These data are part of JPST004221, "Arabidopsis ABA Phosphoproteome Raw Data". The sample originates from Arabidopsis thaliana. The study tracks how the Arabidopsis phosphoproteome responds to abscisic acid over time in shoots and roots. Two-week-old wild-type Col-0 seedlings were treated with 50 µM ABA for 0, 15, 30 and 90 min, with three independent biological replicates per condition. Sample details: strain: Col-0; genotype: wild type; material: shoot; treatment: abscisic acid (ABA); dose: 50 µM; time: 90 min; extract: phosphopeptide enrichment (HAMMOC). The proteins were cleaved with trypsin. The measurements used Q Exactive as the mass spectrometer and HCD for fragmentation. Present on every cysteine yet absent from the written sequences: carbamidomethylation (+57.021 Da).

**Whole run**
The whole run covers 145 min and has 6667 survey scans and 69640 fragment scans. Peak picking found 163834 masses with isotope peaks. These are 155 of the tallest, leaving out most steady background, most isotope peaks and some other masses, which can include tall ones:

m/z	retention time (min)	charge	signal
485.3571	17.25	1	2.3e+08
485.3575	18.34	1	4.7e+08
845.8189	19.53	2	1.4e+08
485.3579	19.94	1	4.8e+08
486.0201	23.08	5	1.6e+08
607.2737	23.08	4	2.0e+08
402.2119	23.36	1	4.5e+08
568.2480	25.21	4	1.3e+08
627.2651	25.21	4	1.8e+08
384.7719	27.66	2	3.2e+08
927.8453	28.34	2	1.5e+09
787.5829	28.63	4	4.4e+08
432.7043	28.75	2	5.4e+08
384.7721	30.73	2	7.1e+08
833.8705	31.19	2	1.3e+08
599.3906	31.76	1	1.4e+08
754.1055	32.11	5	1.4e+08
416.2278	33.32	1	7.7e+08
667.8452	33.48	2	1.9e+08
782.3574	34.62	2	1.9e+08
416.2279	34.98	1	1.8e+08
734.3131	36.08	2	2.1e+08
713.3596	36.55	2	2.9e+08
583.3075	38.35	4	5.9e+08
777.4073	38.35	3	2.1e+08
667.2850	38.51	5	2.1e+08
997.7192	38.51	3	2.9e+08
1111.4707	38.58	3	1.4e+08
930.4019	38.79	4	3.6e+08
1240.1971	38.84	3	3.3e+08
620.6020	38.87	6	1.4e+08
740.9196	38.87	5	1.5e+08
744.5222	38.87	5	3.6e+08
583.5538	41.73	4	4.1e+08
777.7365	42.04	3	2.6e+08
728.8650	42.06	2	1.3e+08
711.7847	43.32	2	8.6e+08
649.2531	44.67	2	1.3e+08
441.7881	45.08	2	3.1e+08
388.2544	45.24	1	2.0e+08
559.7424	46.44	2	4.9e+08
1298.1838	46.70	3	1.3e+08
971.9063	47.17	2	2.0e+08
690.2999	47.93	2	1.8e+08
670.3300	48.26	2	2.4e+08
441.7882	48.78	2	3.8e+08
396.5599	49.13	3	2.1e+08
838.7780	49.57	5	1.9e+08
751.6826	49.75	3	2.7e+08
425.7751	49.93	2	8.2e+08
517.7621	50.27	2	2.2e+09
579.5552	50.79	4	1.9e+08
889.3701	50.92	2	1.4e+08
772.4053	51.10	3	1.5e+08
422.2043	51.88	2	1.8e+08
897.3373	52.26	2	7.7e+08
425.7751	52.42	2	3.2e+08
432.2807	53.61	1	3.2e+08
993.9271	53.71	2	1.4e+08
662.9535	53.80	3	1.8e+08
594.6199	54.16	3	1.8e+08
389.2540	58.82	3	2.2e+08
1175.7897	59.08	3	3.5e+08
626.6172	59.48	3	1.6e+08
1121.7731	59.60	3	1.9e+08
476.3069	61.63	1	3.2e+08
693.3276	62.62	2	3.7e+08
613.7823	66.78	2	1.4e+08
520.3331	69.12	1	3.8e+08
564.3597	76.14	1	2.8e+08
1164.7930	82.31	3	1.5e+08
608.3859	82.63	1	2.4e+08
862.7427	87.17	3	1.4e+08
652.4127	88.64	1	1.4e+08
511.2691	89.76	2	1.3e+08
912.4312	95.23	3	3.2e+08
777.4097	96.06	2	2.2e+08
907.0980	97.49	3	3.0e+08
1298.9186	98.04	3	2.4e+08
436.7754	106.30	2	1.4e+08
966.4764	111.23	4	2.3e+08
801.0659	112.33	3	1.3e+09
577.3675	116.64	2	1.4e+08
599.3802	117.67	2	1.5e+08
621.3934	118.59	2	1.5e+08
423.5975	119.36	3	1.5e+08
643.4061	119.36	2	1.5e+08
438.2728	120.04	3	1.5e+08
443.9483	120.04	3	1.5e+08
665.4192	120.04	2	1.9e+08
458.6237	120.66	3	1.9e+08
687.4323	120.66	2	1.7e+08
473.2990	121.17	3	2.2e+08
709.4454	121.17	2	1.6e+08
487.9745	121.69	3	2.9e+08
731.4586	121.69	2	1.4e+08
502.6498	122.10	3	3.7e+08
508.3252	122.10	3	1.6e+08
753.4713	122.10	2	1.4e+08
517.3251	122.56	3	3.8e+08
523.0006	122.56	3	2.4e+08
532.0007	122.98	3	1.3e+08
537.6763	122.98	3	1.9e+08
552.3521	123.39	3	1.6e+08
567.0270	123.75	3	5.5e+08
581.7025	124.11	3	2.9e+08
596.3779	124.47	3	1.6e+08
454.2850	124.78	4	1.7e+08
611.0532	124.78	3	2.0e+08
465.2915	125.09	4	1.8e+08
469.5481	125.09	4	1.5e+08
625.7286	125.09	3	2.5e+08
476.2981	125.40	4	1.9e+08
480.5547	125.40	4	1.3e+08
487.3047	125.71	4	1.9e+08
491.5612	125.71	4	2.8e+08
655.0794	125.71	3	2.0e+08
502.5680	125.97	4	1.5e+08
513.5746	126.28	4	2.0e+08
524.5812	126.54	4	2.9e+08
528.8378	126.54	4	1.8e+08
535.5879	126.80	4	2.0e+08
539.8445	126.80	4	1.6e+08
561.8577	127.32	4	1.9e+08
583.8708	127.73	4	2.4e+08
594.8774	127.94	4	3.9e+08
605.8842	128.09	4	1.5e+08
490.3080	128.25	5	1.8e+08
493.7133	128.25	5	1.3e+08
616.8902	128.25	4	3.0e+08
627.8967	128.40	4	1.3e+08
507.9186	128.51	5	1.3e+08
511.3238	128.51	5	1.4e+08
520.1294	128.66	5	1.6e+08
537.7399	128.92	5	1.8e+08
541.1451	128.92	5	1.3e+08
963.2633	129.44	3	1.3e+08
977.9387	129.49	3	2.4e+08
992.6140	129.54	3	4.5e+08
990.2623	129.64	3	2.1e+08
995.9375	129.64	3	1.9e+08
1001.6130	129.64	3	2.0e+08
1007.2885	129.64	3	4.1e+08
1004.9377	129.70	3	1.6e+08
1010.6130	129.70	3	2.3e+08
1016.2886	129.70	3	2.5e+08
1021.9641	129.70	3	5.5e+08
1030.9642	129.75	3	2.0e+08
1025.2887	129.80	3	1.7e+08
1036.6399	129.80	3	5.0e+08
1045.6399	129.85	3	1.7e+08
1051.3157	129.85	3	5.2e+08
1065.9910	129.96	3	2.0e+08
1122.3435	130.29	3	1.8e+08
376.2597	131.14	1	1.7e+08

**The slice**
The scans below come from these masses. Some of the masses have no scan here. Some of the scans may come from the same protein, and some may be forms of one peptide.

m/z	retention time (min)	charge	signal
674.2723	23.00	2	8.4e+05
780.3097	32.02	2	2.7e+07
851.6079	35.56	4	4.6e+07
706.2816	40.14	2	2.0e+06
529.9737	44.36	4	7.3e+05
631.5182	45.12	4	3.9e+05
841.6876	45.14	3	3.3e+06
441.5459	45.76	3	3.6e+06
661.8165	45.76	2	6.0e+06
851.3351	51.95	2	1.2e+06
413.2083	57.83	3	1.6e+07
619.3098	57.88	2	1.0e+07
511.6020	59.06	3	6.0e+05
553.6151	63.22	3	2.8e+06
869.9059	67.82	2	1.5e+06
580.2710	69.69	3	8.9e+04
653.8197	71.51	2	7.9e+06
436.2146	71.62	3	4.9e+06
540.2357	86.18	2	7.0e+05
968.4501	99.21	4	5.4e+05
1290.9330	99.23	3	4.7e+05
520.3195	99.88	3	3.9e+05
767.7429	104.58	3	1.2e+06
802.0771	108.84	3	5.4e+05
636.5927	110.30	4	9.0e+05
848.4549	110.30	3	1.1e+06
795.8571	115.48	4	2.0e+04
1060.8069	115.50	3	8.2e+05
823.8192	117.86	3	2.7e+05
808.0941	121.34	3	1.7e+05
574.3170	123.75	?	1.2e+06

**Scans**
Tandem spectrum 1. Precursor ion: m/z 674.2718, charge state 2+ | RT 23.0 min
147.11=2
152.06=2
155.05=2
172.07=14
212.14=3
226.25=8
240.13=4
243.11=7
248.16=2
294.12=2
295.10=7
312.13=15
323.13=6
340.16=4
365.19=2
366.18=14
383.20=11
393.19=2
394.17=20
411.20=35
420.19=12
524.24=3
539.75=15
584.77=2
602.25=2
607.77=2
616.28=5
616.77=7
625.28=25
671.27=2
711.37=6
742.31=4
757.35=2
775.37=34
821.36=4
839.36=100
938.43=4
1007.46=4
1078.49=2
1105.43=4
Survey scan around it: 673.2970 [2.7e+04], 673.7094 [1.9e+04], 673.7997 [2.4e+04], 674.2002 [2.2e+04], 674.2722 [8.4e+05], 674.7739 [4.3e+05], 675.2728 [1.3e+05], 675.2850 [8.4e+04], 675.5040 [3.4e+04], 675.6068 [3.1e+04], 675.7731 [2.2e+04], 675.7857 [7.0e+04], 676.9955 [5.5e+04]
Interpretation: GNAS(+79.97)VPAM(+15.99)EM(+15.99)TK
Assignment confidence: firm, 99%
Protein: 5-methyltetrahydropteroyltriglutamate--homocysteine methyltransferase 1 (MS1, O50008) (or a close relative)
Ion assignments:
y1	147.11
b2-NH3	155.05
b2	172.07
b3	243.11
y2	248.16
b4-H3PO4	312.13
b5-H3PO4	411.20
y7++	420.19
y4	524.24
y10-H3PO4++	539.75
prec-H3PO4++	625.28
y5	671.27
y6	742.31
y7-CH4SO	775.37
y7-H2O	821.36
y7	839.36
y8	938.43
y9-H3PO4	1007.46
y10-H3PO4	1078.49
y9	1105.43

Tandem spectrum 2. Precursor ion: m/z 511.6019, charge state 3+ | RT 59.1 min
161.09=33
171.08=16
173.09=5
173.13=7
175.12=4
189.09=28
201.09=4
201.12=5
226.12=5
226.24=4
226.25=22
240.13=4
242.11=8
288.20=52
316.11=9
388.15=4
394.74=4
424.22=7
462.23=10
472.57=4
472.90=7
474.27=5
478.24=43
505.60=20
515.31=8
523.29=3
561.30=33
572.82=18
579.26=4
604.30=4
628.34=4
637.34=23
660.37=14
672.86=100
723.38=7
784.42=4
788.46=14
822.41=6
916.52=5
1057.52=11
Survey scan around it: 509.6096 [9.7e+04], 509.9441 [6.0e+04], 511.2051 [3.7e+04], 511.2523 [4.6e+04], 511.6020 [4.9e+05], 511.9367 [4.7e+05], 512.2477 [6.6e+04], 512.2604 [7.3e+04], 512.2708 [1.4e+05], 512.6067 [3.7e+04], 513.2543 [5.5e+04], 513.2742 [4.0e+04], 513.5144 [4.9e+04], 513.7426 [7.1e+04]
Interpretation: STAEDLQKVSADLR
Assignment confidence: firm, 99%
Protein: 5-methyltetrahydropteroyltriglutamate--homocysteine methyltransferase 1 (MS1, O50008)
Ion assignments:
a2	161.09
b2-H2O	171.08
int(TA)	173.09
y1	175.12
b2	189.09
int(AE)	201.09
b3-H2O	242.11
y2	288.20
int(AED)	316.11
y7++	394.74
y4	474.27
b9-NH3++	478.24
prec-H2O+++	505.60
y9++	515.31
y5	561.30
y10++	572.82
y11-H2O++	628.34
y11++	637.34
y6	660.37
y12++	672.86
y13++	723.38
y7	788.46
y8	916.52

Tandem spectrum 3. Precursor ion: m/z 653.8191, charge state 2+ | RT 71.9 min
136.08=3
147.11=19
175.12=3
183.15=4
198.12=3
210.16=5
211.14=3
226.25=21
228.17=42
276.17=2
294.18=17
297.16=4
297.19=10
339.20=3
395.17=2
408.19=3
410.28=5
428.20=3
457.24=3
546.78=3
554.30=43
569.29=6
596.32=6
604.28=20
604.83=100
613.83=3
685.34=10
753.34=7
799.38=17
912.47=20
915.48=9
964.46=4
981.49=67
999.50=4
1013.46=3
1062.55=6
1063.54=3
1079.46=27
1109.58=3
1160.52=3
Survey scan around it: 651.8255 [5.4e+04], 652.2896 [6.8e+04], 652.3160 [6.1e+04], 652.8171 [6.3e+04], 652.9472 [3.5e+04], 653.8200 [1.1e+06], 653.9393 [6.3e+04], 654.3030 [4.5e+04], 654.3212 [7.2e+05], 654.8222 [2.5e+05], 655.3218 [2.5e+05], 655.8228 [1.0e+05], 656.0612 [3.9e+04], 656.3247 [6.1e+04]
Interpretation: VKS(+79.97)INMPYFK
Assignment confidence: firm, 99%
Protein: cDNA-5-encoded protein (Q38810)
Ion assignments:
imm. Y	136.08
y1	147.11
b2-H2O	210.16
b2-NH3	211.14
b2	228.17
y2-H2O	276.17
y2	294.18
b3-H3PO4	297.19
b3	395.17
int(PYF)	408.19
b4-H3PO4	410.28
y3	457.24
y4	554.30
y9++	604.28
prec-H3PO4++	604.83
y5	685.34
b6	753.34
y6	799.38
y7	912.47
b8-H3PO4	915.48
y8-H3PO4	981.49
b8	1013.46
b9-H3PO4	1062.55
y8	1079.46
y9-H3PO4	1109.58
b9	1160.52

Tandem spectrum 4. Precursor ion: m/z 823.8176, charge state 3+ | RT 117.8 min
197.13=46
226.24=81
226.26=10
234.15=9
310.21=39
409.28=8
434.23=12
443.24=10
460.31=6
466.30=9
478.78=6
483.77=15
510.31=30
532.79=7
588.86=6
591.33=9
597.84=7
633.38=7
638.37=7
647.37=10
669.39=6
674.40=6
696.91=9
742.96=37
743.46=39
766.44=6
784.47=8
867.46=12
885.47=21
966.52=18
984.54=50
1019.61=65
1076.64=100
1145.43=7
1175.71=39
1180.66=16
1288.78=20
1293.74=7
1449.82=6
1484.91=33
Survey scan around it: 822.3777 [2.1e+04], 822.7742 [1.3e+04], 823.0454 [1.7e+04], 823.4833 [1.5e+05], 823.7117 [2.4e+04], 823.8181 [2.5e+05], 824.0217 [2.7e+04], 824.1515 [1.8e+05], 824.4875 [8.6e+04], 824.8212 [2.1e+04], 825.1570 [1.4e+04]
Interpretation: EAKALGVDTVPVLVGPVSYLLLSK via the M+1 peak
Assignment confidence: good, 90%
Protein: 5-methyltetrahydropteroyltriglutamate--homocysteine methyltransferase 1 (MS1, O50008)
Ion assignments:
int(VP)	197.13
y2	234.15
int(PVL)	310.21
int(VPVL)	409.28
b9-H2O++	434.23
b9++	443.24
y4	460.31
int(PVLVG)	466.30
b10-H2O++	483.77
y9++	510.31
b13-H2O++	638.37
b13++	647.37
b7	669.39
b14++	696.91
y14++	742.96
y14++ 13C	743.46
b9-H2O	867.46
b9	885.47
b10-H2O	966.52
b10	984.54
y9	1019.61
y10	1076.64
y11	1175.71
b12	1180.66
y12	1288.78
b13	1293.74
b15	1449.82
y14	1484.91

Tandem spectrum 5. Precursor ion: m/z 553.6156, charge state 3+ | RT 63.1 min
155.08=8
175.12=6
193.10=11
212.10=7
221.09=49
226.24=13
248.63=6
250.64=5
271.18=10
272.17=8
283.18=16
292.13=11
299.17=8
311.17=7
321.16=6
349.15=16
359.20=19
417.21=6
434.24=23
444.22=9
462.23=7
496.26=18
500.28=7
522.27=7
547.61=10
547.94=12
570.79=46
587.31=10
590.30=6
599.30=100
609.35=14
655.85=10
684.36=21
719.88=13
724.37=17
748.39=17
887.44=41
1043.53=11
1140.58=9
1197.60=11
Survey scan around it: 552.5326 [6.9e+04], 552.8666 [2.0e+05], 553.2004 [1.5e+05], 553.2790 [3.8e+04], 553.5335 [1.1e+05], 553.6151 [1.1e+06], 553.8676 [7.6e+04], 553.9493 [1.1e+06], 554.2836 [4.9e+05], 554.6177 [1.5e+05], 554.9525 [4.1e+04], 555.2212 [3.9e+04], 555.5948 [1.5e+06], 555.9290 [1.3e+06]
Interpretation: YGAGIGPGVYDIHSPR
Assignment confidence: firm, 99%
Protein: 5-methyltetrahydropteroyltriglutamate--homocysteine methyltransferase 1 (MS1, O50008) (or a close relative)
Ion assignments:
int(GP)	155.08
y1	175.12
a2	193.10
int(GPG)	212.10
b2	221.09
y4++	248.63
y2	272.17
b3	292.13
int(GAGI)	299.17
int(GPGV)	311.17
a4	321.16
b4	349.15
y3	359.20
int(PGVY)	417.21
a5	434.24
y7++	444.22
b5	462.23
y4	496.26
y9++	522.27
prec-H2O+++	547.61
prec-NH3+++	547.94
y10++	570.79
y11-H2O++	590.30
y11++	599.30
y5	609.35
y12++	655.85
y13++	684.36
y14++	719.88
y6	724.37
y15++	748.39
y7	887.44
y9	1043.53
y10	1140.58
y11	1197.60

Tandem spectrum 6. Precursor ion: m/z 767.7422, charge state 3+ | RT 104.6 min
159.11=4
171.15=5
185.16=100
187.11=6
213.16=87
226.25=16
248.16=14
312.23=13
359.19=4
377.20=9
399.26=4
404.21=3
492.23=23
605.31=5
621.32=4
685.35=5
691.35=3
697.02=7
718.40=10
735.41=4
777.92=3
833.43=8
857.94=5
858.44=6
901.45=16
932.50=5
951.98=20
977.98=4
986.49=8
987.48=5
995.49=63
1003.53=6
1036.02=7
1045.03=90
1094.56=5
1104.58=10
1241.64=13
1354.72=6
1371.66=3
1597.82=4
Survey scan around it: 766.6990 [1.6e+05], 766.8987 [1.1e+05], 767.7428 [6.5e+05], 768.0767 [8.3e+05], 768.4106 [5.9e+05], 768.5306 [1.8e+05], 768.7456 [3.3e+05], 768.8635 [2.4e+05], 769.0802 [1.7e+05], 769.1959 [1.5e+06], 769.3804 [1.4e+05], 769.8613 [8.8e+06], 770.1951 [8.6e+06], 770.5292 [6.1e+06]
Interpretation: LVVSTSCSLLHTAVDLIN(+0.98)ETK
Assignment confidence: firm, 99%
Protein: 5-methyltetrahydropteroyltriglutamate--homocysteine methyltransferase 1 (MS1, O50008) (or a close relative)
Ion assignments:
int(VS-CO)	159.11
a2	185.16
int(VS)	187.11
b2	213.16
y2	248.16
b3	312.23
y3-H2O	359.19
y3	377.20
b4	399.26
y4	492.23
y5	605.31
y11++	621.32
y19+++	697.02
y6	718.40
y14++	777.92
y7	833.43
y15++	857.94
y15++ 13C	858.44
y16++	901.45
y8	932.50
y17++	951.98
y18++	995.49
y9	1003.53
y19-H2O++	1036.02
y19++	1045.03
y20++	1094.56
y10	1104.58
y11	1241.64
y12	1354.72

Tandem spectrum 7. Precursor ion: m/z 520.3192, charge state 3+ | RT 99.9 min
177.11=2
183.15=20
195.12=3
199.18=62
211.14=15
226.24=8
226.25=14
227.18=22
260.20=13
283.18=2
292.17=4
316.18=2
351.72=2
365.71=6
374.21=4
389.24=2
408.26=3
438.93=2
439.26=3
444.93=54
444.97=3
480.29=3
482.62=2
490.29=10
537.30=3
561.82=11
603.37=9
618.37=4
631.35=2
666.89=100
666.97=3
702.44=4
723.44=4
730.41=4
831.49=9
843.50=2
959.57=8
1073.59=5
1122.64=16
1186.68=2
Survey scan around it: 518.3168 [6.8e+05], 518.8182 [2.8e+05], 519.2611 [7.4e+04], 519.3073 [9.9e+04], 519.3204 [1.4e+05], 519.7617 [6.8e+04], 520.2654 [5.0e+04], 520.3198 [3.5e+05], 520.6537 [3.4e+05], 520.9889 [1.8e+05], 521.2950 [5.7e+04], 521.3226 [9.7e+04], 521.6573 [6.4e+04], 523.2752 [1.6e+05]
Interpretation: ILPIYKEVITELK
Assignment confidence: firm, 99%
Protein: 5-methyltetrahydropteroyltriglutamate--homocysteine methyltransferase 1 (MS1, O50008)
Ion assignments:
int(LP-CO)	183.15
y3++	195.12
a2	199.18
int(LP)	211.14
b2	227.18
y2	260.20
int(YK)	292.17
int(PIY)	374.21
y3	389.24
y11+++	444.93
y8++	480.29
y12+++	482.62
y4	490.29
y9++	561.82
y5	603.37
y10++	618.37
int(PIYKE)	631.35
y11++	666.89
y6	702.44
y12++	723.44
int(PIYKEV)	730.41
y7	831.49
y8	959.57
y9	1122.64

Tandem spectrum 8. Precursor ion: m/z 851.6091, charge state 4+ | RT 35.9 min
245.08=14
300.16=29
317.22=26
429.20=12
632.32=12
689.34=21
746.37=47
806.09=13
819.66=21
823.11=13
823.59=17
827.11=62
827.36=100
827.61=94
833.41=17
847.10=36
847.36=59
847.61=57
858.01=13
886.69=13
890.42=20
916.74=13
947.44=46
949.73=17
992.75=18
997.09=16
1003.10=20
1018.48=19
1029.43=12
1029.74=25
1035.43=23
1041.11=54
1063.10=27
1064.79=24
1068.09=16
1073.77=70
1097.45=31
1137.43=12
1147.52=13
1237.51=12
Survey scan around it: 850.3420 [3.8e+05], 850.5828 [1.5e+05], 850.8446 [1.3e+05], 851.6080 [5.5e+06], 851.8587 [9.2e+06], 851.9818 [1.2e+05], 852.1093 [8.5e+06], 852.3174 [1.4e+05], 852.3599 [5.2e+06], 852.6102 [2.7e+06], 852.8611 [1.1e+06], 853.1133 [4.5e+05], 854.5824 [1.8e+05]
Interpretation: not identified

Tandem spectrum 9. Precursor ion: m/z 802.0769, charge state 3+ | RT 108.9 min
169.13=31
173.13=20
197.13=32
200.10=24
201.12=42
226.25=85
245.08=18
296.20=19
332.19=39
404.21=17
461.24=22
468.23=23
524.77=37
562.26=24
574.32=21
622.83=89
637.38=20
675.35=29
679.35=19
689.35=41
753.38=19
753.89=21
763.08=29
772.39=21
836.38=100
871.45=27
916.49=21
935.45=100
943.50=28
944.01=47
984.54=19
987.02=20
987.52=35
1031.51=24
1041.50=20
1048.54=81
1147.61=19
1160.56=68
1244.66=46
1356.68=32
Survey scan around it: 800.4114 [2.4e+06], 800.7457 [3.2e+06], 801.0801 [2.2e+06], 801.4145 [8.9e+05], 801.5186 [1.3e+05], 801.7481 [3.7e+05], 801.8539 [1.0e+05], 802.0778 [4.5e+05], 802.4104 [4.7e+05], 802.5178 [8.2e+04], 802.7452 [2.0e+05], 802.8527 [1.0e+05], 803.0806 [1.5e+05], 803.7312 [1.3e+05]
Interpretation: AAGATW(+3.99)IQLDEPVLVM(+15.99)DLEGQK
Assignment confidence: good, 85%
Protein: 5-methyltetrahydropteroyltriglutamate--homocysteine methyltransferase 1 (MS1, O50008)
Ion assignments:
int(PV-CO)	169.13
int(PV)	197.13
b3	200.10
int(DE)	245.08
y3	332.19
y4	461.24
y8++	468.23
y9++	524.77
b6	562.26
y5	574.32
y11++	622.83
b7	675.35
y6	689.35
y7-CH4SO	772.39
y7	836.38
y8-CH4SO	871.45
b9	916.49
y8	935.45
y9-CH4SO	984.54
b10	1031.51
y9	1048.54
y10	1147.61
b11	1160.56
y11	1244.66
b13	1356.68

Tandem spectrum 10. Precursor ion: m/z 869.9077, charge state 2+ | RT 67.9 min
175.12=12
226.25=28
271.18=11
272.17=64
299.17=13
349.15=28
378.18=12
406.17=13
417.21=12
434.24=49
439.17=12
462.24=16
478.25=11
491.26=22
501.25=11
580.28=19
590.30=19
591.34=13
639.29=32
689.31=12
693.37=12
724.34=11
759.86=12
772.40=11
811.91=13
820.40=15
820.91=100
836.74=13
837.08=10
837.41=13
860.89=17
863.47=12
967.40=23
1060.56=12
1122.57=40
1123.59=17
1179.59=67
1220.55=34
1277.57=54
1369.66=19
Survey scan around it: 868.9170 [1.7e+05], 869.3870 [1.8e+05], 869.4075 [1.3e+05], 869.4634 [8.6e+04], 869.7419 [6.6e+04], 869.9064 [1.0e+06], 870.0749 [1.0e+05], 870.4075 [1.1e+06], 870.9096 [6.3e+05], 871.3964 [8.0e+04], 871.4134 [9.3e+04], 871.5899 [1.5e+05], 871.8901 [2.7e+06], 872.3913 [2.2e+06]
Against scan 5, this peptide measures about 79.98 Da heavier. Recurring here: scan 5's b4, b5, y1 and y2. Shifted by that mass: scan 5's y3 to 439.17, y5 to 689.31, y7 to 967.40, y10 to 1220.55, y11 to 1277.57.
Interpretation: YGAGIGPGVYDIHS(+79.97)PR
Assignment confidence: good, 90%
Protein: 5-methyltetrahydropteroyltriglutamate--homocysteine methyltransferase 1 (MS1, O50008) (or a close relative)
Ion assignments:
y1	175.12
y2	272.17
int(GAGI)	299.17
b4	349.15
int(PGVY)	417.21
a5	434.24
y3	439.17
b5	462.24
y4-H3PO4	478.25
b6-H2O	501.25
y11-H3PO4++	590.30
y5-H3PO4	591.34
y11++	639.29
y5	689.31
y13++	724.34
y14++	759.86
b9	772.40
prec-H3PO4++	820.91
prec-H2O++	860.89
y7	967.40
y10-H3PO4	1122.57
y11-H3PO4	1179.59
y10	1220.55
y11	1277.57
b14-H3PO4	1369.66

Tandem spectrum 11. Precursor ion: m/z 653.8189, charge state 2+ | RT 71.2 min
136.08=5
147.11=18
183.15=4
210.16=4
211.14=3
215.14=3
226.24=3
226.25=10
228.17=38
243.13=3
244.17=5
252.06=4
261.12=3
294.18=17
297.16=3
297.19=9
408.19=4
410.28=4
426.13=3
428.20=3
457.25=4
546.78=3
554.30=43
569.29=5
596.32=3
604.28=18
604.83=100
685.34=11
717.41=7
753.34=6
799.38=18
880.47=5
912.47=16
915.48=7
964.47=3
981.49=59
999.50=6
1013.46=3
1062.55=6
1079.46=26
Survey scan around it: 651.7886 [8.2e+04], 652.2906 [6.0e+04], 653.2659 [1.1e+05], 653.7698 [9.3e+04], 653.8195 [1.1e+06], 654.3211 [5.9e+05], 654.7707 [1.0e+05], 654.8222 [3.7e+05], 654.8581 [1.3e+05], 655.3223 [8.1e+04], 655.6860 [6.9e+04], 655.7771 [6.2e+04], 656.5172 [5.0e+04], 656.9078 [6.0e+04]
Same precursor as scan 3. Shared peaks include scan 3's y2, y3, y4, y5, y6, y7, y8 and y9++.
Interpretation: VKS(+79.97)INMPYFK
Assignment confidence: firm, 99%
Protein: cDNA-5-encoded protein (Q38810)
Ion assignments:
imm. Y	136.08
y1	147.11
b2-H2O	210.16
b2-NH3	211.14
b2	228.17
int(PY)	261.12
y2	294.18
b3-H3PO4	297.19
int(PYF)	408.19
b4-H3PO4	410.28
y3	457.25
y4	554.30
y9++	604.28
prec-H3PO4++	604.83
y5	685.34
b6	753.34
y6	799.38
y7	912.47
b8-H3PO4	915.48
y8-H3PO4	981.49
b8	1013.46
b9-H3PO4	1062.55
y8	1079.46

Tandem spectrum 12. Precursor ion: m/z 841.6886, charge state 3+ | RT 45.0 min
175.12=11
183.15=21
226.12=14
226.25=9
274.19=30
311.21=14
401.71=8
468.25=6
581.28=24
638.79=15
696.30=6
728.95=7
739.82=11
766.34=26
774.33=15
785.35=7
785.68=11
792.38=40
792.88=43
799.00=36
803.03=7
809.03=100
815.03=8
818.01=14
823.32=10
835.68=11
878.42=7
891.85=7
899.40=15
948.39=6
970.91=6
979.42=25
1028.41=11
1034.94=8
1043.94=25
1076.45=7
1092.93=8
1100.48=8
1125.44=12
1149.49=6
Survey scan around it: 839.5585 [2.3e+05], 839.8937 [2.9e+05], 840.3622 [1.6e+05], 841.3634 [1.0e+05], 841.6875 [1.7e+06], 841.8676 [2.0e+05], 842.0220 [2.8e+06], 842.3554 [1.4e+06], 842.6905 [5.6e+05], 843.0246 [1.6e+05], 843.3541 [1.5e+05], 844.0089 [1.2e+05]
Interpretation: AGPIECLHS(+79.97)SDDTEEERNEVR
Assignment confidence: good, 90%
Also possible: AGPIECLHSS(+79.97)DDTEEERNEVR - speculative, 10%
Same sequence; the site is what is uncertain.
Protein: Small ribosomal subunit protein uS3m (RPS3, Q95749)
Ion assignments (first sequence):
y1	175.12
b3	226.12
y2	274.19
y6++	401.71
b5	468.25
y9++	581.28
y10++	638.79
y12++	739.82
y13-H3PO4++	774.33
y19+++	799.00
prec-H3PO4+++	809.03
y20+++	818.01
y13++	823.32
prec-H2O+++	835.68
b8	878.42
y14++	891.85
y15-H3PO4++	899.40
y15++	948.39
y16-H3PO4++	979.42
y16++	1028.41
y17-H3PO4++	1043.94
b19-H3PO4++	1076.45
y17++	1092.93
y18-H3PO4++	1100.48
b19++	1125.44

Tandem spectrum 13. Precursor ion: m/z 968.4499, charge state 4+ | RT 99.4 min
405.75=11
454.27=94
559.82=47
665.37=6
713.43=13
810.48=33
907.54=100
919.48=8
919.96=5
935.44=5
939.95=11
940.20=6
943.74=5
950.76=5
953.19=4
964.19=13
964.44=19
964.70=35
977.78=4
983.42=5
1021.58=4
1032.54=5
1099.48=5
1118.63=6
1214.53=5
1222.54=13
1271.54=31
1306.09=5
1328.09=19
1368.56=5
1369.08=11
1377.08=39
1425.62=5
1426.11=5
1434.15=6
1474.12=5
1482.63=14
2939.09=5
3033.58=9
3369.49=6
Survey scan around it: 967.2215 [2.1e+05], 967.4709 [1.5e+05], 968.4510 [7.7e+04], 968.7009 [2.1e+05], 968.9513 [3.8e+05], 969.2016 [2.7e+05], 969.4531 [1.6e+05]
Interpretation: SINFHLYNS(+79.97)PSPESEIHYSGSDPNPNPPPSLLQR
Assignment confidence: tentative, 40%
Also possible: SINFHLYNSPS(+79.97)PESEIHYSGSDPNPNPPPSLLQR - speculative, 10%
Same sequence; the site is what is uncertain.
Protein: cDNA-5-encoded protein (Q38810), if the peptide is right
Ion assignments (first sequence):
y7++	405.75
y8++	454.27
y10++	559.82
y12++	665.37
y6	713.43
y7	810.48
y8	907.54
y17++	919.96
prec-NH3++++	964.19
prec-NH3++++ 13C	964.44
prec-NH3++++ 13C2	964.70
y9	1021.58
y10	1118.63
b22-H3PO4++	1222.54
b22++	1271.54
b24-H3PO4++	1328.09
b24-NH3++	1368.56
b24++	1377.08
b26-NH3++	1474.12
b26++	1482.63

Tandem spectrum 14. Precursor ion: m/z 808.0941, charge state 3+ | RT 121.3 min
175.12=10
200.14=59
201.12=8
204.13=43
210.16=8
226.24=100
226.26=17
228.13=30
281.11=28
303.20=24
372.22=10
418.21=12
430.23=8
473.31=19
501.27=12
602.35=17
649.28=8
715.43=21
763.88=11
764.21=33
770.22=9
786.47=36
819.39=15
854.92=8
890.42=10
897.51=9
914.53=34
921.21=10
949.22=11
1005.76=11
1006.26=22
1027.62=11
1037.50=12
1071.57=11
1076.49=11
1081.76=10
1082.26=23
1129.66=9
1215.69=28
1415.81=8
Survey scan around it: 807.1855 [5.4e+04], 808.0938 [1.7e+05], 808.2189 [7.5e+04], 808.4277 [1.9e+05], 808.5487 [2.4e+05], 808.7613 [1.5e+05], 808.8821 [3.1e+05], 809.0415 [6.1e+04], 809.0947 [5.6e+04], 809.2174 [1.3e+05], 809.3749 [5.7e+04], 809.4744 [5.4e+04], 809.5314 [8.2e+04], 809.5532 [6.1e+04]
Interpretation: NIW(+3.99)ANDFAASLSTLQALEGIVGK
Assignment confidence: good, 90%
Protein: 5-methyltetrahydropteroyltriglutamate--homocysteine methyltransferase 1 (MS1, O50008)
Ion assignments:
a2	200.14
int(SL)	201.12
y2	204.13
b2	228.13
y3	303.20
b3	418.21
int(STLQ)	430.23
y5	473.31
y6	602.35
y7	715.43
y8	786.47
y9-NH3	897.51
y9	914.53
y10	1027.62
b10-H2O	1076.49
y12	1215.69
y14	1415.81

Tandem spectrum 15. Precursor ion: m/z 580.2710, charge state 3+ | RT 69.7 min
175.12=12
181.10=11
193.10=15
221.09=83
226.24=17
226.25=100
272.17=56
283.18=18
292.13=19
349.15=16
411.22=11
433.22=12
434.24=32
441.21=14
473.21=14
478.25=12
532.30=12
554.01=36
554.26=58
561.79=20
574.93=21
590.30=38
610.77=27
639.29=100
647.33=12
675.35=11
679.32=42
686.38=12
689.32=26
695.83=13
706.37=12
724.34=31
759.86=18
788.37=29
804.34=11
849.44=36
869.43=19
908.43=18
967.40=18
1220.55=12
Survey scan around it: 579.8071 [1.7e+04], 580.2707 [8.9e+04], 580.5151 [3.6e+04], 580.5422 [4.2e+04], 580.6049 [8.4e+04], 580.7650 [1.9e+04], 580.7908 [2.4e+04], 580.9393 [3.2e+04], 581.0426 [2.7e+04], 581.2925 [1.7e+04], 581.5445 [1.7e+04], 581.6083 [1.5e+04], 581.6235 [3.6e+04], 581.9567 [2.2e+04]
Same neutral mass as scan 10, in a different charge state, but 2 min later. Shared peaks include scan 10's y1, y2, y5, y7, y10, y11++, y13++ and y14++.
Interpretation: YGAGIGPGVYDIHS(+79.97)PR
Assignment confidence: firm, 99%
Protein: 5-methyltetrahydropteroyltriglutamate--homocysteine methyltransferase 1 (MS1, O50008) (or a close relative)
Ion assignments:
y1	175.12
a2	193.10
b2	221.09
y2	272.17
b3	292.13
b4	349.15
y4-H3PO4	478.25
y10-H3PO4++	561.79
y11-H3PO4++	590.30
y10++	610.77
y11++	639.29
y13-H3PO4++	675.35
y5	689.32
y12++	695.83
y6-H3PO4	706.37
y13++	724.34
y14++	759.86
y15++	788.37
y6	804.34
y7-H3PO4	869.43
y7	967.40
y10	1220.55

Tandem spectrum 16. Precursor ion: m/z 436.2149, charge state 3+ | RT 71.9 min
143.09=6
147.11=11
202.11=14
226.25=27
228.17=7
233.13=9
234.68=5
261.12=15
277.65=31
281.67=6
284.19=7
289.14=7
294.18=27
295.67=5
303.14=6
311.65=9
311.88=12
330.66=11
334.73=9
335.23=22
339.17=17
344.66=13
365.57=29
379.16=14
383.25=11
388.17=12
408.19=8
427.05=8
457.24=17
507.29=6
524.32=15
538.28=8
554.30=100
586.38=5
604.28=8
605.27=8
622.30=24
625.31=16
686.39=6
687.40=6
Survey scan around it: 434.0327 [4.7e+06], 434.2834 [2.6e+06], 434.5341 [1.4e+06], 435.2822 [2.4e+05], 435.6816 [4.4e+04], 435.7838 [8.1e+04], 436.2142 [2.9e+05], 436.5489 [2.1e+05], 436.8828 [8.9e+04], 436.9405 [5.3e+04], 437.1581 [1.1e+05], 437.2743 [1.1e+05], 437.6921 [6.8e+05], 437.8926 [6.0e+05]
The same neutral mass as scan 11, in a different charge state. Recurring here: scan 11's b2, y1, y2, y3, y4 and y9++.
Interpretation: VKS(+79.97)INMPYFK
Assignment confidence: firm, 99%
Protein: cDNA-5-encoded protein (Q38810)
Ion assignments:
y1	147.11
b2	228.17
int(PY-CO)	233.13
int(PY)	261.12
y4++	277.65
y2	294.18
b5-NH3++	303.14
b5++	311.65
int(PYF)	408.19
y3	457.24
b5-H3PO4	524.32
y4	554.30
y9++	604.28
b5-NH3	605.27
b5	622.30

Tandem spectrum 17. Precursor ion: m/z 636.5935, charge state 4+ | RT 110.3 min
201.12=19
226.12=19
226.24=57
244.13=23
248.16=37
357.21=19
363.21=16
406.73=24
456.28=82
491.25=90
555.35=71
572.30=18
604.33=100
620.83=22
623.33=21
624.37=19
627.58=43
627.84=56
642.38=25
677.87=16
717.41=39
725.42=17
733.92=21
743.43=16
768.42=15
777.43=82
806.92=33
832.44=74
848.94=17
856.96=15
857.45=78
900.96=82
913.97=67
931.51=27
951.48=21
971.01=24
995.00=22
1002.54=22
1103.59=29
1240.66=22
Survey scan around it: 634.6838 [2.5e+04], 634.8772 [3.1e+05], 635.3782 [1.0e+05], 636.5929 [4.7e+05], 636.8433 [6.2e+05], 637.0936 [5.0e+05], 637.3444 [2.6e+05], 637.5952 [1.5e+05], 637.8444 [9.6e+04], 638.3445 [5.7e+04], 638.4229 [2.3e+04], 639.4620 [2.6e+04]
Interpretation: DKLVVSTSCSLLHTAVDLINETK
Assignment confidence: firm, 99%
Protein: 5-methyltetrahydropteroyltriglutamate--homocysteine methyltransferase 1 (MS1, O50008) (or a close relative)
Ion assignments:
int(SL)	201.12
b2-H2O	226.12
b2	244.13
y2	248.16
b3	357.21
b7-H2O++	363.21
b8-H2O++	406.73
b4	456.28
y4	491.25
b5	555.35
y5	604.33
y11++	620.83
b6-H2O	624.37
b6	642.38
y6	717.41
b7-H2O	725.42
y13++	733.92
b7	743.43
y14-H2O++	768.42
y14++	777.43
b15++	806.92
y7	832.44
y15-NH3++	848.94
y15++	857.45
y16++	900.96
b17++	913.97
y8	931.51
y17++	951.48
y18++	995.00
y9	1002.54
y10	1103.59
y11	1240.66

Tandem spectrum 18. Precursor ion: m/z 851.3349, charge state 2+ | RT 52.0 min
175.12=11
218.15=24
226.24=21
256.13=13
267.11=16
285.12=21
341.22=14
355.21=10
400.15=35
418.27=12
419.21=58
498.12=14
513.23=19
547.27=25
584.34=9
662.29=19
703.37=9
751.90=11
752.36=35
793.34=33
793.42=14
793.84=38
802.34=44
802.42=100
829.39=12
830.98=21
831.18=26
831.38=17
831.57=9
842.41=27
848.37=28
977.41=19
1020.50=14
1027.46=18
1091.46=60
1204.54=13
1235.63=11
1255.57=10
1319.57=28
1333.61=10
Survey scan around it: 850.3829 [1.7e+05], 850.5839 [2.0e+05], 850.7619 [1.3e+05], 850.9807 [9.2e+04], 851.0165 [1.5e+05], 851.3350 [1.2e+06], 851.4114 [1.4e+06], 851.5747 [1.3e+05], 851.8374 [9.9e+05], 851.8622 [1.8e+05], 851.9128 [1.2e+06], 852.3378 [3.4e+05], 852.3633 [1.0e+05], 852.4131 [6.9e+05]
Interpretation: S(+79.97)SQDINEWDQPM(+15.99)R
Assignment confidence: tentative, 50%
Also possible: SS(+79.97)QDINEWDQPM(+15.99)R - tentative, 50%
Same sequence; the site is what is uncertain.
Protein: Uncharacterized protein (AN1_LOCUS24596, A0A5S9YAR6)
Ion assignments (first sequence):
y1	175.12
b3-H3PO4	285.12
y3-CH4SO	355.21
b4-H3PO4	400.15
y3	419.21
b4	498.12
b5-H3PO4	513.23
y4	547.27
y5	662.29
prec-H3PO4++	802.34
y6	848.37
y7	977.41
y8-CH4SO	1027.46
y8	1091.46
y9	1204.54
y10-CH4SO	1255.57
y10	1319.57

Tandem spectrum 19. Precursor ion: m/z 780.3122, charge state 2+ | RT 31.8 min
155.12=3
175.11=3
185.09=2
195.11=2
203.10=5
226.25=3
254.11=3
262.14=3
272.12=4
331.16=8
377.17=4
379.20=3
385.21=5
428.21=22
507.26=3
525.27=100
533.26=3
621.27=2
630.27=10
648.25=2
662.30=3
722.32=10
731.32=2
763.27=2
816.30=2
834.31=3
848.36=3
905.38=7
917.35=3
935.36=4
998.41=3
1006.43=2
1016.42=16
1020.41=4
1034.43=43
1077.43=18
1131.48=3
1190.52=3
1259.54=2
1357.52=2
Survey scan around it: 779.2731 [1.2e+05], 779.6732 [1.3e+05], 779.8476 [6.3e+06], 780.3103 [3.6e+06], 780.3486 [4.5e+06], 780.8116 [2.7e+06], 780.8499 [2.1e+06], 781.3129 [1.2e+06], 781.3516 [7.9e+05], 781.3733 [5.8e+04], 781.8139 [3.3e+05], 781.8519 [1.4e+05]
Interpretation: TTS(+79.97)IGDGGEEGVDDK
Assignment confidence: firm, 99%
Protein: cDNA-5-encoded protein (Q38810)
Ion assignments:
a2	175.11
b2-H2O	185.09
b2	203.10
y2	262.14
b3-H3PO4	272.12
y3	377.17
b4-H3PO4	385.21
y5	533.26
y13-H3PO4++	630.27
y6	662.30
prec-H3PO4++	731.32
y8	848.36
y9	905.38
y10	1020.41
y11	1077.43
y12	1190.52
y13-H3PO4	1259.54
y13	1357.52
Probable second peptide in the scan: DKSDSDDATVPPPSGA (2+, m/z 779.85): b3 331.16, y5 428.21, y6 525.27, b6 648.25, b7 763.27, b8 834.31, b9 935.36, b10 1034.43, b11 1131.48

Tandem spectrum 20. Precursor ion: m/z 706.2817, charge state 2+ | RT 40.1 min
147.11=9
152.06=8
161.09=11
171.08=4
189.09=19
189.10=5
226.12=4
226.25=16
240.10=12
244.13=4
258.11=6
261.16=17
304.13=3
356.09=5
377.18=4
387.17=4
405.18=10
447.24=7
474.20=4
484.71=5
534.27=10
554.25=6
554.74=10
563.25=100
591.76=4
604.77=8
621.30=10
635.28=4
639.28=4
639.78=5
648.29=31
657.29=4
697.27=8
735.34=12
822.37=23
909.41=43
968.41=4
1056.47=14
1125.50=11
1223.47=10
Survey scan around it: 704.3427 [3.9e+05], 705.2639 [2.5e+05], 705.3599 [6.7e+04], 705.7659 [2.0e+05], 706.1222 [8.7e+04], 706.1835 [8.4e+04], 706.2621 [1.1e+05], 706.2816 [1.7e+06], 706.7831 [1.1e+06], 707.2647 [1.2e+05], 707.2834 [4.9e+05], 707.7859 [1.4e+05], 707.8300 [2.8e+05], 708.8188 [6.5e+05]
Interpretation: STS(+79.97)FSSNSSWNK
Assignment confidence: firm, 99%
Protein: J domain-containing protein (At1g21660, A0A178W8I1)
Ion assignments:
y1	147.11
a2	161.09
b2-H2O	171.08
b2	189.09
y2-NH3	244.13
b3-H3PO4	258.11
y2	261.16
b3	356.09
b4-H3PO4	405.18
y3	447.24
y4	534.27
y10-H3PO4++	563.25
y5	621.30
prec-H3PO4++	657.29
prec-H2O++	697.27
y6	735.34
y7	822.37
y8	909.41
y9	1056.47
y10-H3PO4	1125.50
y10	1223.47

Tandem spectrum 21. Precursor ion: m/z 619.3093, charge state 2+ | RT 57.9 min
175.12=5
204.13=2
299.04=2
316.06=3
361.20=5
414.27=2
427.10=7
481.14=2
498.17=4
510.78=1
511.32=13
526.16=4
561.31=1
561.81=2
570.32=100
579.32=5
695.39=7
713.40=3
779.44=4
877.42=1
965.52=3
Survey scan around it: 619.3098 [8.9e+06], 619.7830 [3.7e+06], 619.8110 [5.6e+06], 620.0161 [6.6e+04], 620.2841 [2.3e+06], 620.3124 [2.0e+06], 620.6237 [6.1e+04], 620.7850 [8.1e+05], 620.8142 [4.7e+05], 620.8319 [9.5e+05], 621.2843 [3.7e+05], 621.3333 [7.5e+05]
Interpretation: FGRPPS(+79.97)LIDR
Assignment confidence: tentative, 60%
Protein: cDNA-5-encoded protein (Q38810), if the peptide is right
Ion assignments:
y1	175.12
b3	361.20
prec-H3PO4++	570.32
y7-H3PO4	779.44
y7	877.42
b9-H3PO4	965.52

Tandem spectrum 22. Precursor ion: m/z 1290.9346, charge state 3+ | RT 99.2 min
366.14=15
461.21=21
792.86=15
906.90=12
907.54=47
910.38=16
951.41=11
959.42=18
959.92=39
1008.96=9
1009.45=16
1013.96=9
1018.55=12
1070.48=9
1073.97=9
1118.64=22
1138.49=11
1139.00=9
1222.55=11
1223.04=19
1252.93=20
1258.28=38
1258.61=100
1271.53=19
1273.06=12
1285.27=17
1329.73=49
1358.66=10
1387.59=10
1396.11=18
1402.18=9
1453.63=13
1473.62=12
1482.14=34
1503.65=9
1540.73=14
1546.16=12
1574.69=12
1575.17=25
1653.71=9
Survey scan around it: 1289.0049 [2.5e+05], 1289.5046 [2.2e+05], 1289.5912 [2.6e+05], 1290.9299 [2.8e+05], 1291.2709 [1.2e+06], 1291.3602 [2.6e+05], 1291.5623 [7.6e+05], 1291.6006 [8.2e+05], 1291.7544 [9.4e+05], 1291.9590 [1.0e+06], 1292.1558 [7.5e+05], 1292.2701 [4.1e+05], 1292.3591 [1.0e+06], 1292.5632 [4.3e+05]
Interpretation: S(+79.97)INFHLYNSPSPESEIHYSGSDPNPNPPPSLLQR
Assignment confidence: speculative, 30%
Also possible: SINFHLYNS(+79.97)PSPESEIHYSGSDPNPNPPPSLLQR - speculative, 15%; SINFHLYNSPS(+79.97)PESEIHYSGSDPNPNPPPSLLQR - speculative, 5%
Same sequence; the site is what is uncertain.
Protein: cDNA-5-encoded protein (Q38810), if the peptide is right
Ion assignments (first sequence):
y8	907.54
y10	1118.64
b9-H2O	1138.49
b22-H3PO4++	1222.55
b22-H3PO4++ 13C	1223.04
prec-H3PO4+++	1258.28
prec-H3PO4+++ 13C	1258.61
b22++	1271.53
prec-NH3+++	1285.27
y12	1329.73
b26-H2O++	1473.62
b14	1653.71

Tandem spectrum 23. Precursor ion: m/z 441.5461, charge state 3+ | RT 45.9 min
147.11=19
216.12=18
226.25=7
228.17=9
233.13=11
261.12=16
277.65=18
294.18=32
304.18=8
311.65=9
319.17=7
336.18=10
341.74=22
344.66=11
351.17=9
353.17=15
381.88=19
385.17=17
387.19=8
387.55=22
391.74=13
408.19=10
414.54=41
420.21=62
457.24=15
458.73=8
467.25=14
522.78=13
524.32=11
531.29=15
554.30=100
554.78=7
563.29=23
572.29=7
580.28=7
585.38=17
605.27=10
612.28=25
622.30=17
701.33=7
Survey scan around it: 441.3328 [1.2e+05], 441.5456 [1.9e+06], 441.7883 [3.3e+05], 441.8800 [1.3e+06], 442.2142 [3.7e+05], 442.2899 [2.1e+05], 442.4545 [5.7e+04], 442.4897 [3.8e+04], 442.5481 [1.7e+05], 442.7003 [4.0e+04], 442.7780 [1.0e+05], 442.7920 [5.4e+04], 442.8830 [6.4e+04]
Compared with scan 3, the neutral mass is about 15.99 Da heavier. The peaks in common include scan 3's b2, y1, y2, y3 and y4. Shifted by that mass, divided by the ion's charge: scan 3's y5 to 701.33, y9++ to 612.28.
Interpretation: VKS(+79.97)INM(+15.99)PYFK
Assignment confidence: firm, 99%
Protein: cDNA-5-encoded protein (Q38810)
Ion assignments:
y1	147.11
b2	228.17
int(PY-CO)	233.13
int(PY)	261.12
y4++	277.65
y2	294.18
b5++	311.65
y5-CH4SO++	319.17
b6-H3PO4++	336.18
y5++	351.17
b6++	385.17
y6++	408.19
prec-CH4SO+++	420.21
y3	457.24
b5-H3PO4	524.32
y4	554.30
y9-H3PO4++	563.29
y9-CH4SO++	580.28
b5-NH3	605.27
y9++	612.28
b5	622.30
y5	701.33

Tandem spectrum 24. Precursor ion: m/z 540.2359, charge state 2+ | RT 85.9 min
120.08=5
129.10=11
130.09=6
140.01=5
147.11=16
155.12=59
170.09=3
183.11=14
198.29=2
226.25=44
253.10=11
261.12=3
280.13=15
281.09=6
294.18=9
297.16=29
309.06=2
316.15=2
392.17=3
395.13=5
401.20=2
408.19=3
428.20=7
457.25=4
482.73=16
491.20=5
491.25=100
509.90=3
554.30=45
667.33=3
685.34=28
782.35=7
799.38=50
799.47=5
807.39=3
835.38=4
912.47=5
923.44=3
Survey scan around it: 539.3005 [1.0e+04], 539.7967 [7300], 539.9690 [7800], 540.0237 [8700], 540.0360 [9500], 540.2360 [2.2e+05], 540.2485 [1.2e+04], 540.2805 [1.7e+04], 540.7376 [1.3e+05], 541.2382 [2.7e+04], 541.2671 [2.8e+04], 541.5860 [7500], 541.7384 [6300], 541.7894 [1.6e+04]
Against scan 16, this peptide measures about 227.17 Da lighter. The peaks in common include scan 16's y1, y2, y3 and y4. Shifted by that mass: that scan's b5 to 395.13 (b3 here).
Interpretation: S(+79.97)INMPYFK
Assignment confidence: firm, 99%
Protein: cDNA-5-encoded protein (Q38810)
Ion assignments:
imm. F	120.08
y1-H2O	129.10
y1-NH3	130.09
a1	140.01
y1	147.11
b2-H3PO4	183.11
a2	253.10
int(PY)	261.12
b2	281.09
y2	294.18
b3-H3PO4	297.16
int(MPY)	392.17
b3	395.13
int(PYF)	408.19
b4-H3PO4	428.20
y3	457.25
prec-H3PO4++	491.25
y4	554.30
y5	685.34
y6-NH3	782.35
y6	799.38
b7-H3PO4	835.38
y7	912.47

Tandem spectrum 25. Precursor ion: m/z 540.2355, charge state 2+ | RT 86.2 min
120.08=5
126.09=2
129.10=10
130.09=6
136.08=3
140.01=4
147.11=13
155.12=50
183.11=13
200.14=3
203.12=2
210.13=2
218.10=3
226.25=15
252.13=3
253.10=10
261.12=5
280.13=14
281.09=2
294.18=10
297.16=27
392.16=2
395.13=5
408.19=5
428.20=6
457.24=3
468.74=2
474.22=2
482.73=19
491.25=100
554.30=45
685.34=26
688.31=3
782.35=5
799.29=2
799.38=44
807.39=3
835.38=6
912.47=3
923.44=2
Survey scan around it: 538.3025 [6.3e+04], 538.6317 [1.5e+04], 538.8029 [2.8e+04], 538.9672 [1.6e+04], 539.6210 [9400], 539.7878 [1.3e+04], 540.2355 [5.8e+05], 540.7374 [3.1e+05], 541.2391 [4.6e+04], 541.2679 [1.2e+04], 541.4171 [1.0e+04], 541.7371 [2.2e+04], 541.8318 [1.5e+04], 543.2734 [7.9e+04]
The same precursor as scan 24 and at about the same time. Recurring here: that scan's b3, y1, y2, y3, y4, y5, y6 and y7.
Interpretation: S(+79.97)INMPYFK
Assignment confidence: firm, 99%
Protein: cDNA-5-encoded protein (Q38810)
Ion assignments:
imm. F	120.08
y1-H2O	129.10
y1-NH3	130.09
imm. Y	136.08
a1	140.01
y1	147.11
b2-H3PO4	183.11
a2	253.10
int(PY)	261.12
b2	281.09
y2	294.18
b3-H3PO4	297.16
int(MPY)	392.16
b3	395.13
int(PYF)	408.19
b4-H3PO4	428.20
y3	457.24
prec-H3PO4++	491.25
y4	554.30
y5	685.34
b6-H3PO4	688.31
y6-NH3	782.35
y6	799.38
b7-H3PO4	835.38
y7	912.47

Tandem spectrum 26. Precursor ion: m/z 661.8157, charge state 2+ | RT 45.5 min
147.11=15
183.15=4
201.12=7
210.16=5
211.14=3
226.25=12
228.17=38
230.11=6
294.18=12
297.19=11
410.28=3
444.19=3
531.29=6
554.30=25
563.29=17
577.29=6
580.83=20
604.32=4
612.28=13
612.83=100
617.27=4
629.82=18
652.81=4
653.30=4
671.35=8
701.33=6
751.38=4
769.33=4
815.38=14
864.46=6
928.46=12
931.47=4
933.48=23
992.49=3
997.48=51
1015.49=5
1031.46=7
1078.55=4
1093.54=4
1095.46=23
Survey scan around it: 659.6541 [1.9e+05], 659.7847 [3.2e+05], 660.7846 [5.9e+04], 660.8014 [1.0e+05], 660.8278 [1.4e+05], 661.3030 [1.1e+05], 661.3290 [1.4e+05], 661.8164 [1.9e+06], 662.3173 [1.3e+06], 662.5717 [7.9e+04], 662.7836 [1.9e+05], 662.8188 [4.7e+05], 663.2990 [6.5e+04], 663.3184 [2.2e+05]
Same neutral mass as scan 23, in a different charge state and at about the same time. Shared peaks include that scan's b2, y1, y2, y4, y5 and y9++.
Interpretation: VKS(+79.97)INM(+15.99)PYFK
Assignment confidence: firm, 99%
Protein: cDNA-5-encoded protein (Q38810)
Ion assignments:
y1	147.11
b2-H2O	210.16
b2-NH3	211.14
b2	228.17
y2	294.18
b3-H3PO4	297.19
b4-H3PO4	410.28
y4	554.30
y9-H3PO4++	563.29
y9++	612.28
prec-H3PO4++	612.83
prec-CH4SO++	629.82
prec-H2O++	652.81
prec-NH3++	653.30
b6-H3PO4	671.35
y5	701.33
y6-CH4SO	751.38
b6	769.33
y6	815.38
y7-CH4SO	864.46
y7	928.46
b8-H3PO4	931.47
y8-H3PO4	997.48
y8-CH4SO	1031.46
b9-H3PO4	1078.55
y8	1095.46

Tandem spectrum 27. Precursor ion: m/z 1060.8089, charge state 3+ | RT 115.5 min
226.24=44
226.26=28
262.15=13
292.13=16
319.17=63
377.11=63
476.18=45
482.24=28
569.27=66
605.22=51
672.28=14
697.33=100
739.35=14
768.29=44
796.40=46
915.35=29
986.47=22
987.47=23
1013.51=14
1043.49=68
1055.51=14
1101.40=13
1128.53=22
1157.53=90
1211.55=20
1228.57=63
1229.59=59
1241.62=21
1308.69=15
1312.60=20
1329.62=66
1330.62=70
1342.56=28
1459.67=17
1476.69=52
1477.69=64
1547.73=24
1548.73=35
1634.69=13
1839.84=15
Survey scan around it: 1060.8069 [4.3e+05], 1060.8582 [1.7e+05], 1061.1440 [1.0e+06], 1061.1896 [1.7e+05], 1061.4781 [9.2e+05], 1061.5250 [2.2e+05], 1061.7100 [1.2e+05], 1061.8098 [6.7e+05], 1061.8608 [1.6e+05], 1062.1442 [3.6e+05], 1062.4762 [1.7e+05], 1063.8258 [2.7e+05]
Interpretation: NDM(+15.99)VEYFGEQLSGFAFTANGW(+3.99)VQSYGSR
Assignment confidence: good, 90%
Protein: 5-methyltetrahydropteroyltriglutamate--homocysteine methyltransferase 1 (MS1, O50008) (or a close relative)
Ion assignments:
y2	262.15
int(SGF)	292.13
y3	319.17
b3	377.11
b4	476.18
y4	482.24
y5	569.27
b5	605.22
y6	697.33
b6	768.29
y7	796.40
b7	915.35
y8	986.47
y8 13C	987.47
y9	1043.49
y10	1157.53
y11-NH3	1211.55
y11	1228.57
y12-NH3	1312.60
y12	1329.62
y12 13C	1330.62
b11	1342.56
y13-NH3	1459.67
y13	1476.69
y13 13C	1477.69
y14	1547.73
y14 13C	1548.73

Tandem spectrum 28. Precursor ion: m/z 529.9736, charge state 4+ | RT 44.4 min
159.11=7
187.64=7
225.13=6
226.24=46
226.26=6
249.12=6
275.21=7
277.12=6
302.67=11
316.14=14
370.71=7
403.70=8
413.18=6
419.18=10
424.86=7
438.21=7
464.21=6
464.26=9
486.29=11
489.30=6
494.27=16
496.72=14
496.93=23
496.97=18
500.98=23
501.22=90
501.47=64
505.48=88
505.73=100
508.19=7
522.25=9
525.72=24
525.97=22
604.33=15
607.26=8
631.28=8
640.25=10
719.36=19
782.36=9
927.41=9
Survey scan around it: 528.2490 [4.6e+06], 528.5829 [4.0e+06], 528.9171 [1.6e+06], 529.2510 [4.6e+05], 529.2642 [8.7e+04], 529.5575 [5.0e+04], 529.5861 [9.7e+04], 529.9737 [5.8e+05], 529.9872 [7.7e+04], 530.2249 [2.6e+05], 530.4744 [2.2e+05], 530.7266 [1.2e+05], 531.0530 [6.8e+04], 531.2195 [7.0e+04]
Interpretation: unknown

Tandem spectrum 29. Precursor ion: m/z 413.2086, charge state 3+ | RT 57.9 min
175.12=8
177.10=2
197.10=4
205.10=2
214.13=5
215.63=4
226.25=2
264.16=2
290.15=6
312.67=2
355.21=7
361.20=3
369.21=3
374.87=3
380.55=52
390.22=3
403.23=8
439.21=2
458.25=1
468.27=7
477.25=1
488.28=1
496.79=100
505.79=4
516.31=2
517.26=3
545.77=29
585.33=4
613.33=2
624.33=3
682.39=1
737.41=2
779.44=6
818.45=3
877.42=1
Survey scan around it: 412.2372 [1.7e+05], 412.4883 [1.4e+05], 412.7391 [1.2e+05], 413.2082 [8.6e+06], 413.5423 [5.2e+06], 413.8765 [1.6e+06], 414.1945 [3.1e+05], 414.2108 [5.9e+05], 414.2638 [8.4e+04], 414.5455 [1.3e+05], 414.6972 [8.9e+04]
Interpretation: FGRPPS(+79.97)LIDR
Assignment confidence: firm, 99%
Protein: cDNA-5-encoded protein (Q38810)
Ion assignments:
y1	175.12
a2	177.10
b2	205.10
int(GR)	214.13
y2	290.15
b6-H3PO4++	312.67
b3	361.20
b7-H3PO4++	369.21
prec-H3PO4+++	380.55
y7-H3PO4++	390.22
y3	403.23
y7++	439.21
b4	458.25
y8-H3PO4++	468.27
y9-H3PO4++	496.79
y4	516.31
y8++	517.26
y9++	545.77
y5-H3PO4	585.33
b6-H3PO4	624.33
y6-H3PO4	682.39
b7-H3PO4	737.41
y7-H3PO4	779.44
y7	877.42

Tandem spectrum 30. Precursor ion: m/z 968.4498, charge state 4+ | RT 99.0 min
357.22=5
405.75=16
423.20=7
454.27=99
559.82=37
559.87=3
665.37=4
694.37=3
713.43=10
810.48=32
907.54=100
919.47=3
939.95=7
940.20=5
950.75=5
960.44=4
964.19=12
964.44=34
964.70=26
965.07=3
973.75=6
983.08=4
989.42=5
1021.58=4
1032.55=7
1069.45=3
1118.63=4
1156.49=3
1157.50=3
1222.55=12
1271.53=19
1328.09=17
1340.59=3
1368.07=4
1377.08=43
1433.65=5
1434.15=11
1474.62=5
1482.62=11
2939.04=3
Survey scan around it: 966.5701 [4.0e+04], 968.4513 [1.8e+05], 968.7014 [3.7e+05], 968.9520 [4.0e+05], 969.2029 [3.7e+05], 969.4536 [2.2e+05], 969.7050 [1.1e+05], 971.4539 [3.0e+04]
Interpretation: S(+79.97)INFHLYNSPSPESEIHYSGSDPNPNPPPSLLQR
Assignment confidence: tentative, 55%
Also possible: SINFHLYNS(+79.97)PSPESEIHYSGSDPNPNPPPSLLQR - speculative, 30%
Same sequence; the site is what is uncertain.
Protein: cDNA-5-encoded protein (Q38810)
Ion assignments (first sequence):
y6++	357.22
y7++	405.75
int(PNPN)	423.20
y8++	454.27
y10++	559.82
y12++	665.37
b6-H3PO4	694.37
y6	713.43
y7	810.48
y8	907.54
b25+++	950.75
prec-NH3++++	964.19
prec-NH3++++ 13C	964.44
prec-NH3++++ 13C2	964.70
y9	1021.58
b8	1069.45
y10	1118.63
b9	1156.49
b9 13C	1157.50
b22-H3PO4++	1222.55
b22++	1271.53
b24-H3PO4++	1328.09
b24-H2O++	1368.07
b24++	1377.08
b26-H3PO4++	1433.65
b26-H3PO4++ 13C	1434.15
b26++	1482.62

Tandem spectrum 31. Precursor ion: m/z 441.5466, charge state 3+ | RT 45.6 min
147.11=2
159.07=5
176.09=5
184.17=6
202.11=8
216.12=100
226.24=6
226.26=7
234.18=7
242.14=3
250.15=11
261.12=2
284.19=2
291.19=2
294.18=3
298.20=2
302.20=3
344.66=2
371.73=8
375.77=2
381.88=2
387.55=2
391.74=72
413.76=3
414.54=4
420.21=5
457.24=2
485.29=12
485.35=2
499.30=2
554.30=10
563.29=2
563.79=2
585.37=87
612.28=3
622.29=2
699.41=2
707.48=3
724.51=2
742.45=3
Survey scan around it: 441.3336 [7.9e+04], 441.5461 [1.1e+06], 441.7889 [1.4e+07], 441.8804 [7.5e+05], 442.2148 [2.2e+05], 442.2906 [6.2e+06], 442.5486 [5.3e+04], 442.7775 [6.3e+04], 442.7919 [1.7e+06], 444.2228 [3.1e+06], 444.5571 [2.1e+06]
The same neutral mass as scan 26, in a different charge state and at about the same time. Recurring here: that scan's y1, y2, y4 and y9++.
Interpretation: VKS(+79.97)INM(+15.99)PYFK
Assignment confidence: good, 90%
Protein: cDNA-5-encoded protein (Q38810)
Ion assignments:
y1	147.11
y2	294.18
prec-CH4SO+++	420.21
y3	457.24
y4	554.30
y9-H3PO4++	563.29
y9-H3PO4++ 13C	563.79
y9++	612.28
b5	622.29

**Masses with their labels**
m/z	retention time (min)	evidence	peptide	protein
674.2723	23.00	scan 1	GNAS(+79.97)VPAM(+15.99)EM(+15.99)TK	MS1 (or a close relative)
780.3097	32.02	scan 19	TTS(+79.97)IGDGGEEGVDDK	cDNA-5-encoded protein (Q38810)
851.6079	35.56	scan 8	not assigned	-
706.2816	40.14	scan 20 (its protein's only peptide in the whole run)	STS(+79.97)FSSNSSWNK	J domain-containing protein (A0A178W8I1) (rests on one peptide)
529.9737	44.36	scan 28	not assigned	-
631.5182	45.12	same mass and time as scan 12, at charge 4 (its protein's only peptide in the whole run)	AGPIECLHS(+79.97)SDDTEEERNEVR (site uncertain)	RPS3 (rests on one peptide)
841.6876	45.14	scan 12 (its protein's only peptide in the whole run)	AGPIECLHS(+79.97)SDDTEEERNEVR (site uncertain)	RPS3 (rests on one peptide)
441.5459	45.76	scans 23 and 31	VKS(+79.97)INM(+15.99)PYFK	cDNA-5-encoded protein (Q38810)
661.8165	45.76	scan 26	VKS(+79.97)INM(+15.99)PYFK	cDNA-5-encoded protein (Q38810)
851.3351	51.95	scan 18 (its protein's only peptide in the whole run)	S(+79.97)SQDINEWDQPM(+15.99)R (site uncertain)	Uncharacterized protein (A0A5S9YAR6) (rests on one peptide)
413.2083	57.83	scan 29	FGRPPS(+79.97)LIDR	cDNA-5-encoded protein (Q38810)
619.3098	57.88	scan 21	FGRPPS(+79.97)LIDR (uncertain)	cDNA-5-encoded protein (Q38810), if the peptide is right
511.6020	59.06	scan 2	STAEDLQKVSADLR	MS1
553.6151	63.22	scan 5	YGAGIGPGVYDIHSPR	MS1 (or a close relative)
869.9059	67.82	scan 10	YGAGIGPGVYDIHS(+79.97)PR	MS1 (or a close relative)
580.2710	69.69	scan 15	YGAGIGPGVYDIHS(+79.97)PR	MS1 (or a close relative)
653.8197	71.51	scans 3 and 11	VKS(+79.97)INMPYFK	cDNA-5-encoded protein (Q38810)
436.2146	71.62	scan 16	VKS(+79.97)INMPYFK	cDNA-5-encoded protein (Q38810)
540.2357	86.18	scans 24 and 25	S(+79.97)INMPYFK	cDNA-5-encoded protein (Q38810)
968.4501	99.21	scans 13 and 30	S(+79.97)INFHLYNSPSPESEIHYSGSDPNPNPPPSLLQR (site uncertain)	cDNA-5-encoded protein (Q38810)
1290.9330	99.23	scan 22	S(+79.97)INFHLYNSPSPESEIHYSGSDPNPNPPPSLLQR (only a guess)	cDNA-5-encoded protein (Q38810), if the peptide is right
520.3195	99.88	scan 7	ILPIYKEVITELK	MS1
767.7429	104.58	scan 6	LVVSTSCSLLHTAVDLIN(+0.98)ETK	MS1 (or a close relative)
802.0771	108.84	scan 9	AAGATW(+3.99)IQLDEPVLVM(+15.99)DLEGQK	MS1
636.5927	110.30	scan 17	DKLVVSTSCSLLHTAVDLINETK	MS1 (or a close relative)
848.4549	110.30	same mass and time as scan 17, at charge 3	DKLVVSTSCSLLHTAVDLINETK	MS1 (or a close relative)
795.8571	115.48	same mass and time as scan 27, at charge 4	NDM(+15.99)VEYFGEQLSGFAFTANGW(+3.99)VQSYGSR	MS1 (or a close relative)
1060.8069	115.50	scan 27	NDM(+15.99)VEYFGEQLSGFAFTANGW(+3.99)VQSYGSR	MS1 (or a close relative)
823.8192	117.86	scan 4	EAKALGVDTVPVLVGPVSYLLLSK via the M+1 peak	MS1
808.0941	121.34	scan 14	NIW(+3.99)ANDFAASLSTLQALEGIVGK	MS1
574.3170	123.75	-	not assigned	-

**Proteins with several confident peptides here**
- Scans 1, 2, 4, 5, 6, 7, 9, 10, 14, 15, 17 and 27: 10 peptides of 5-methyltetrahydropteroyltriglutamate--homocysteine methyltransferase 1 (MS1, O50008). These scans cover residues 29-42, 100-111, 143-166, 184-218, 297-342, 494-521 and 689-704 of its 765 residues. 5 of the peptides could also come from a close relative.
- Scans 3, 11, 16, 19, 23, 24, 25, 26, 29, 30 and 31: 5 peptides of cDNA-5-encoded protein (Q38810). These scans cover residues 62-71, 74-117 and 245-259 of its 289 residues. Scans 13, 21 and 22 may belong here too.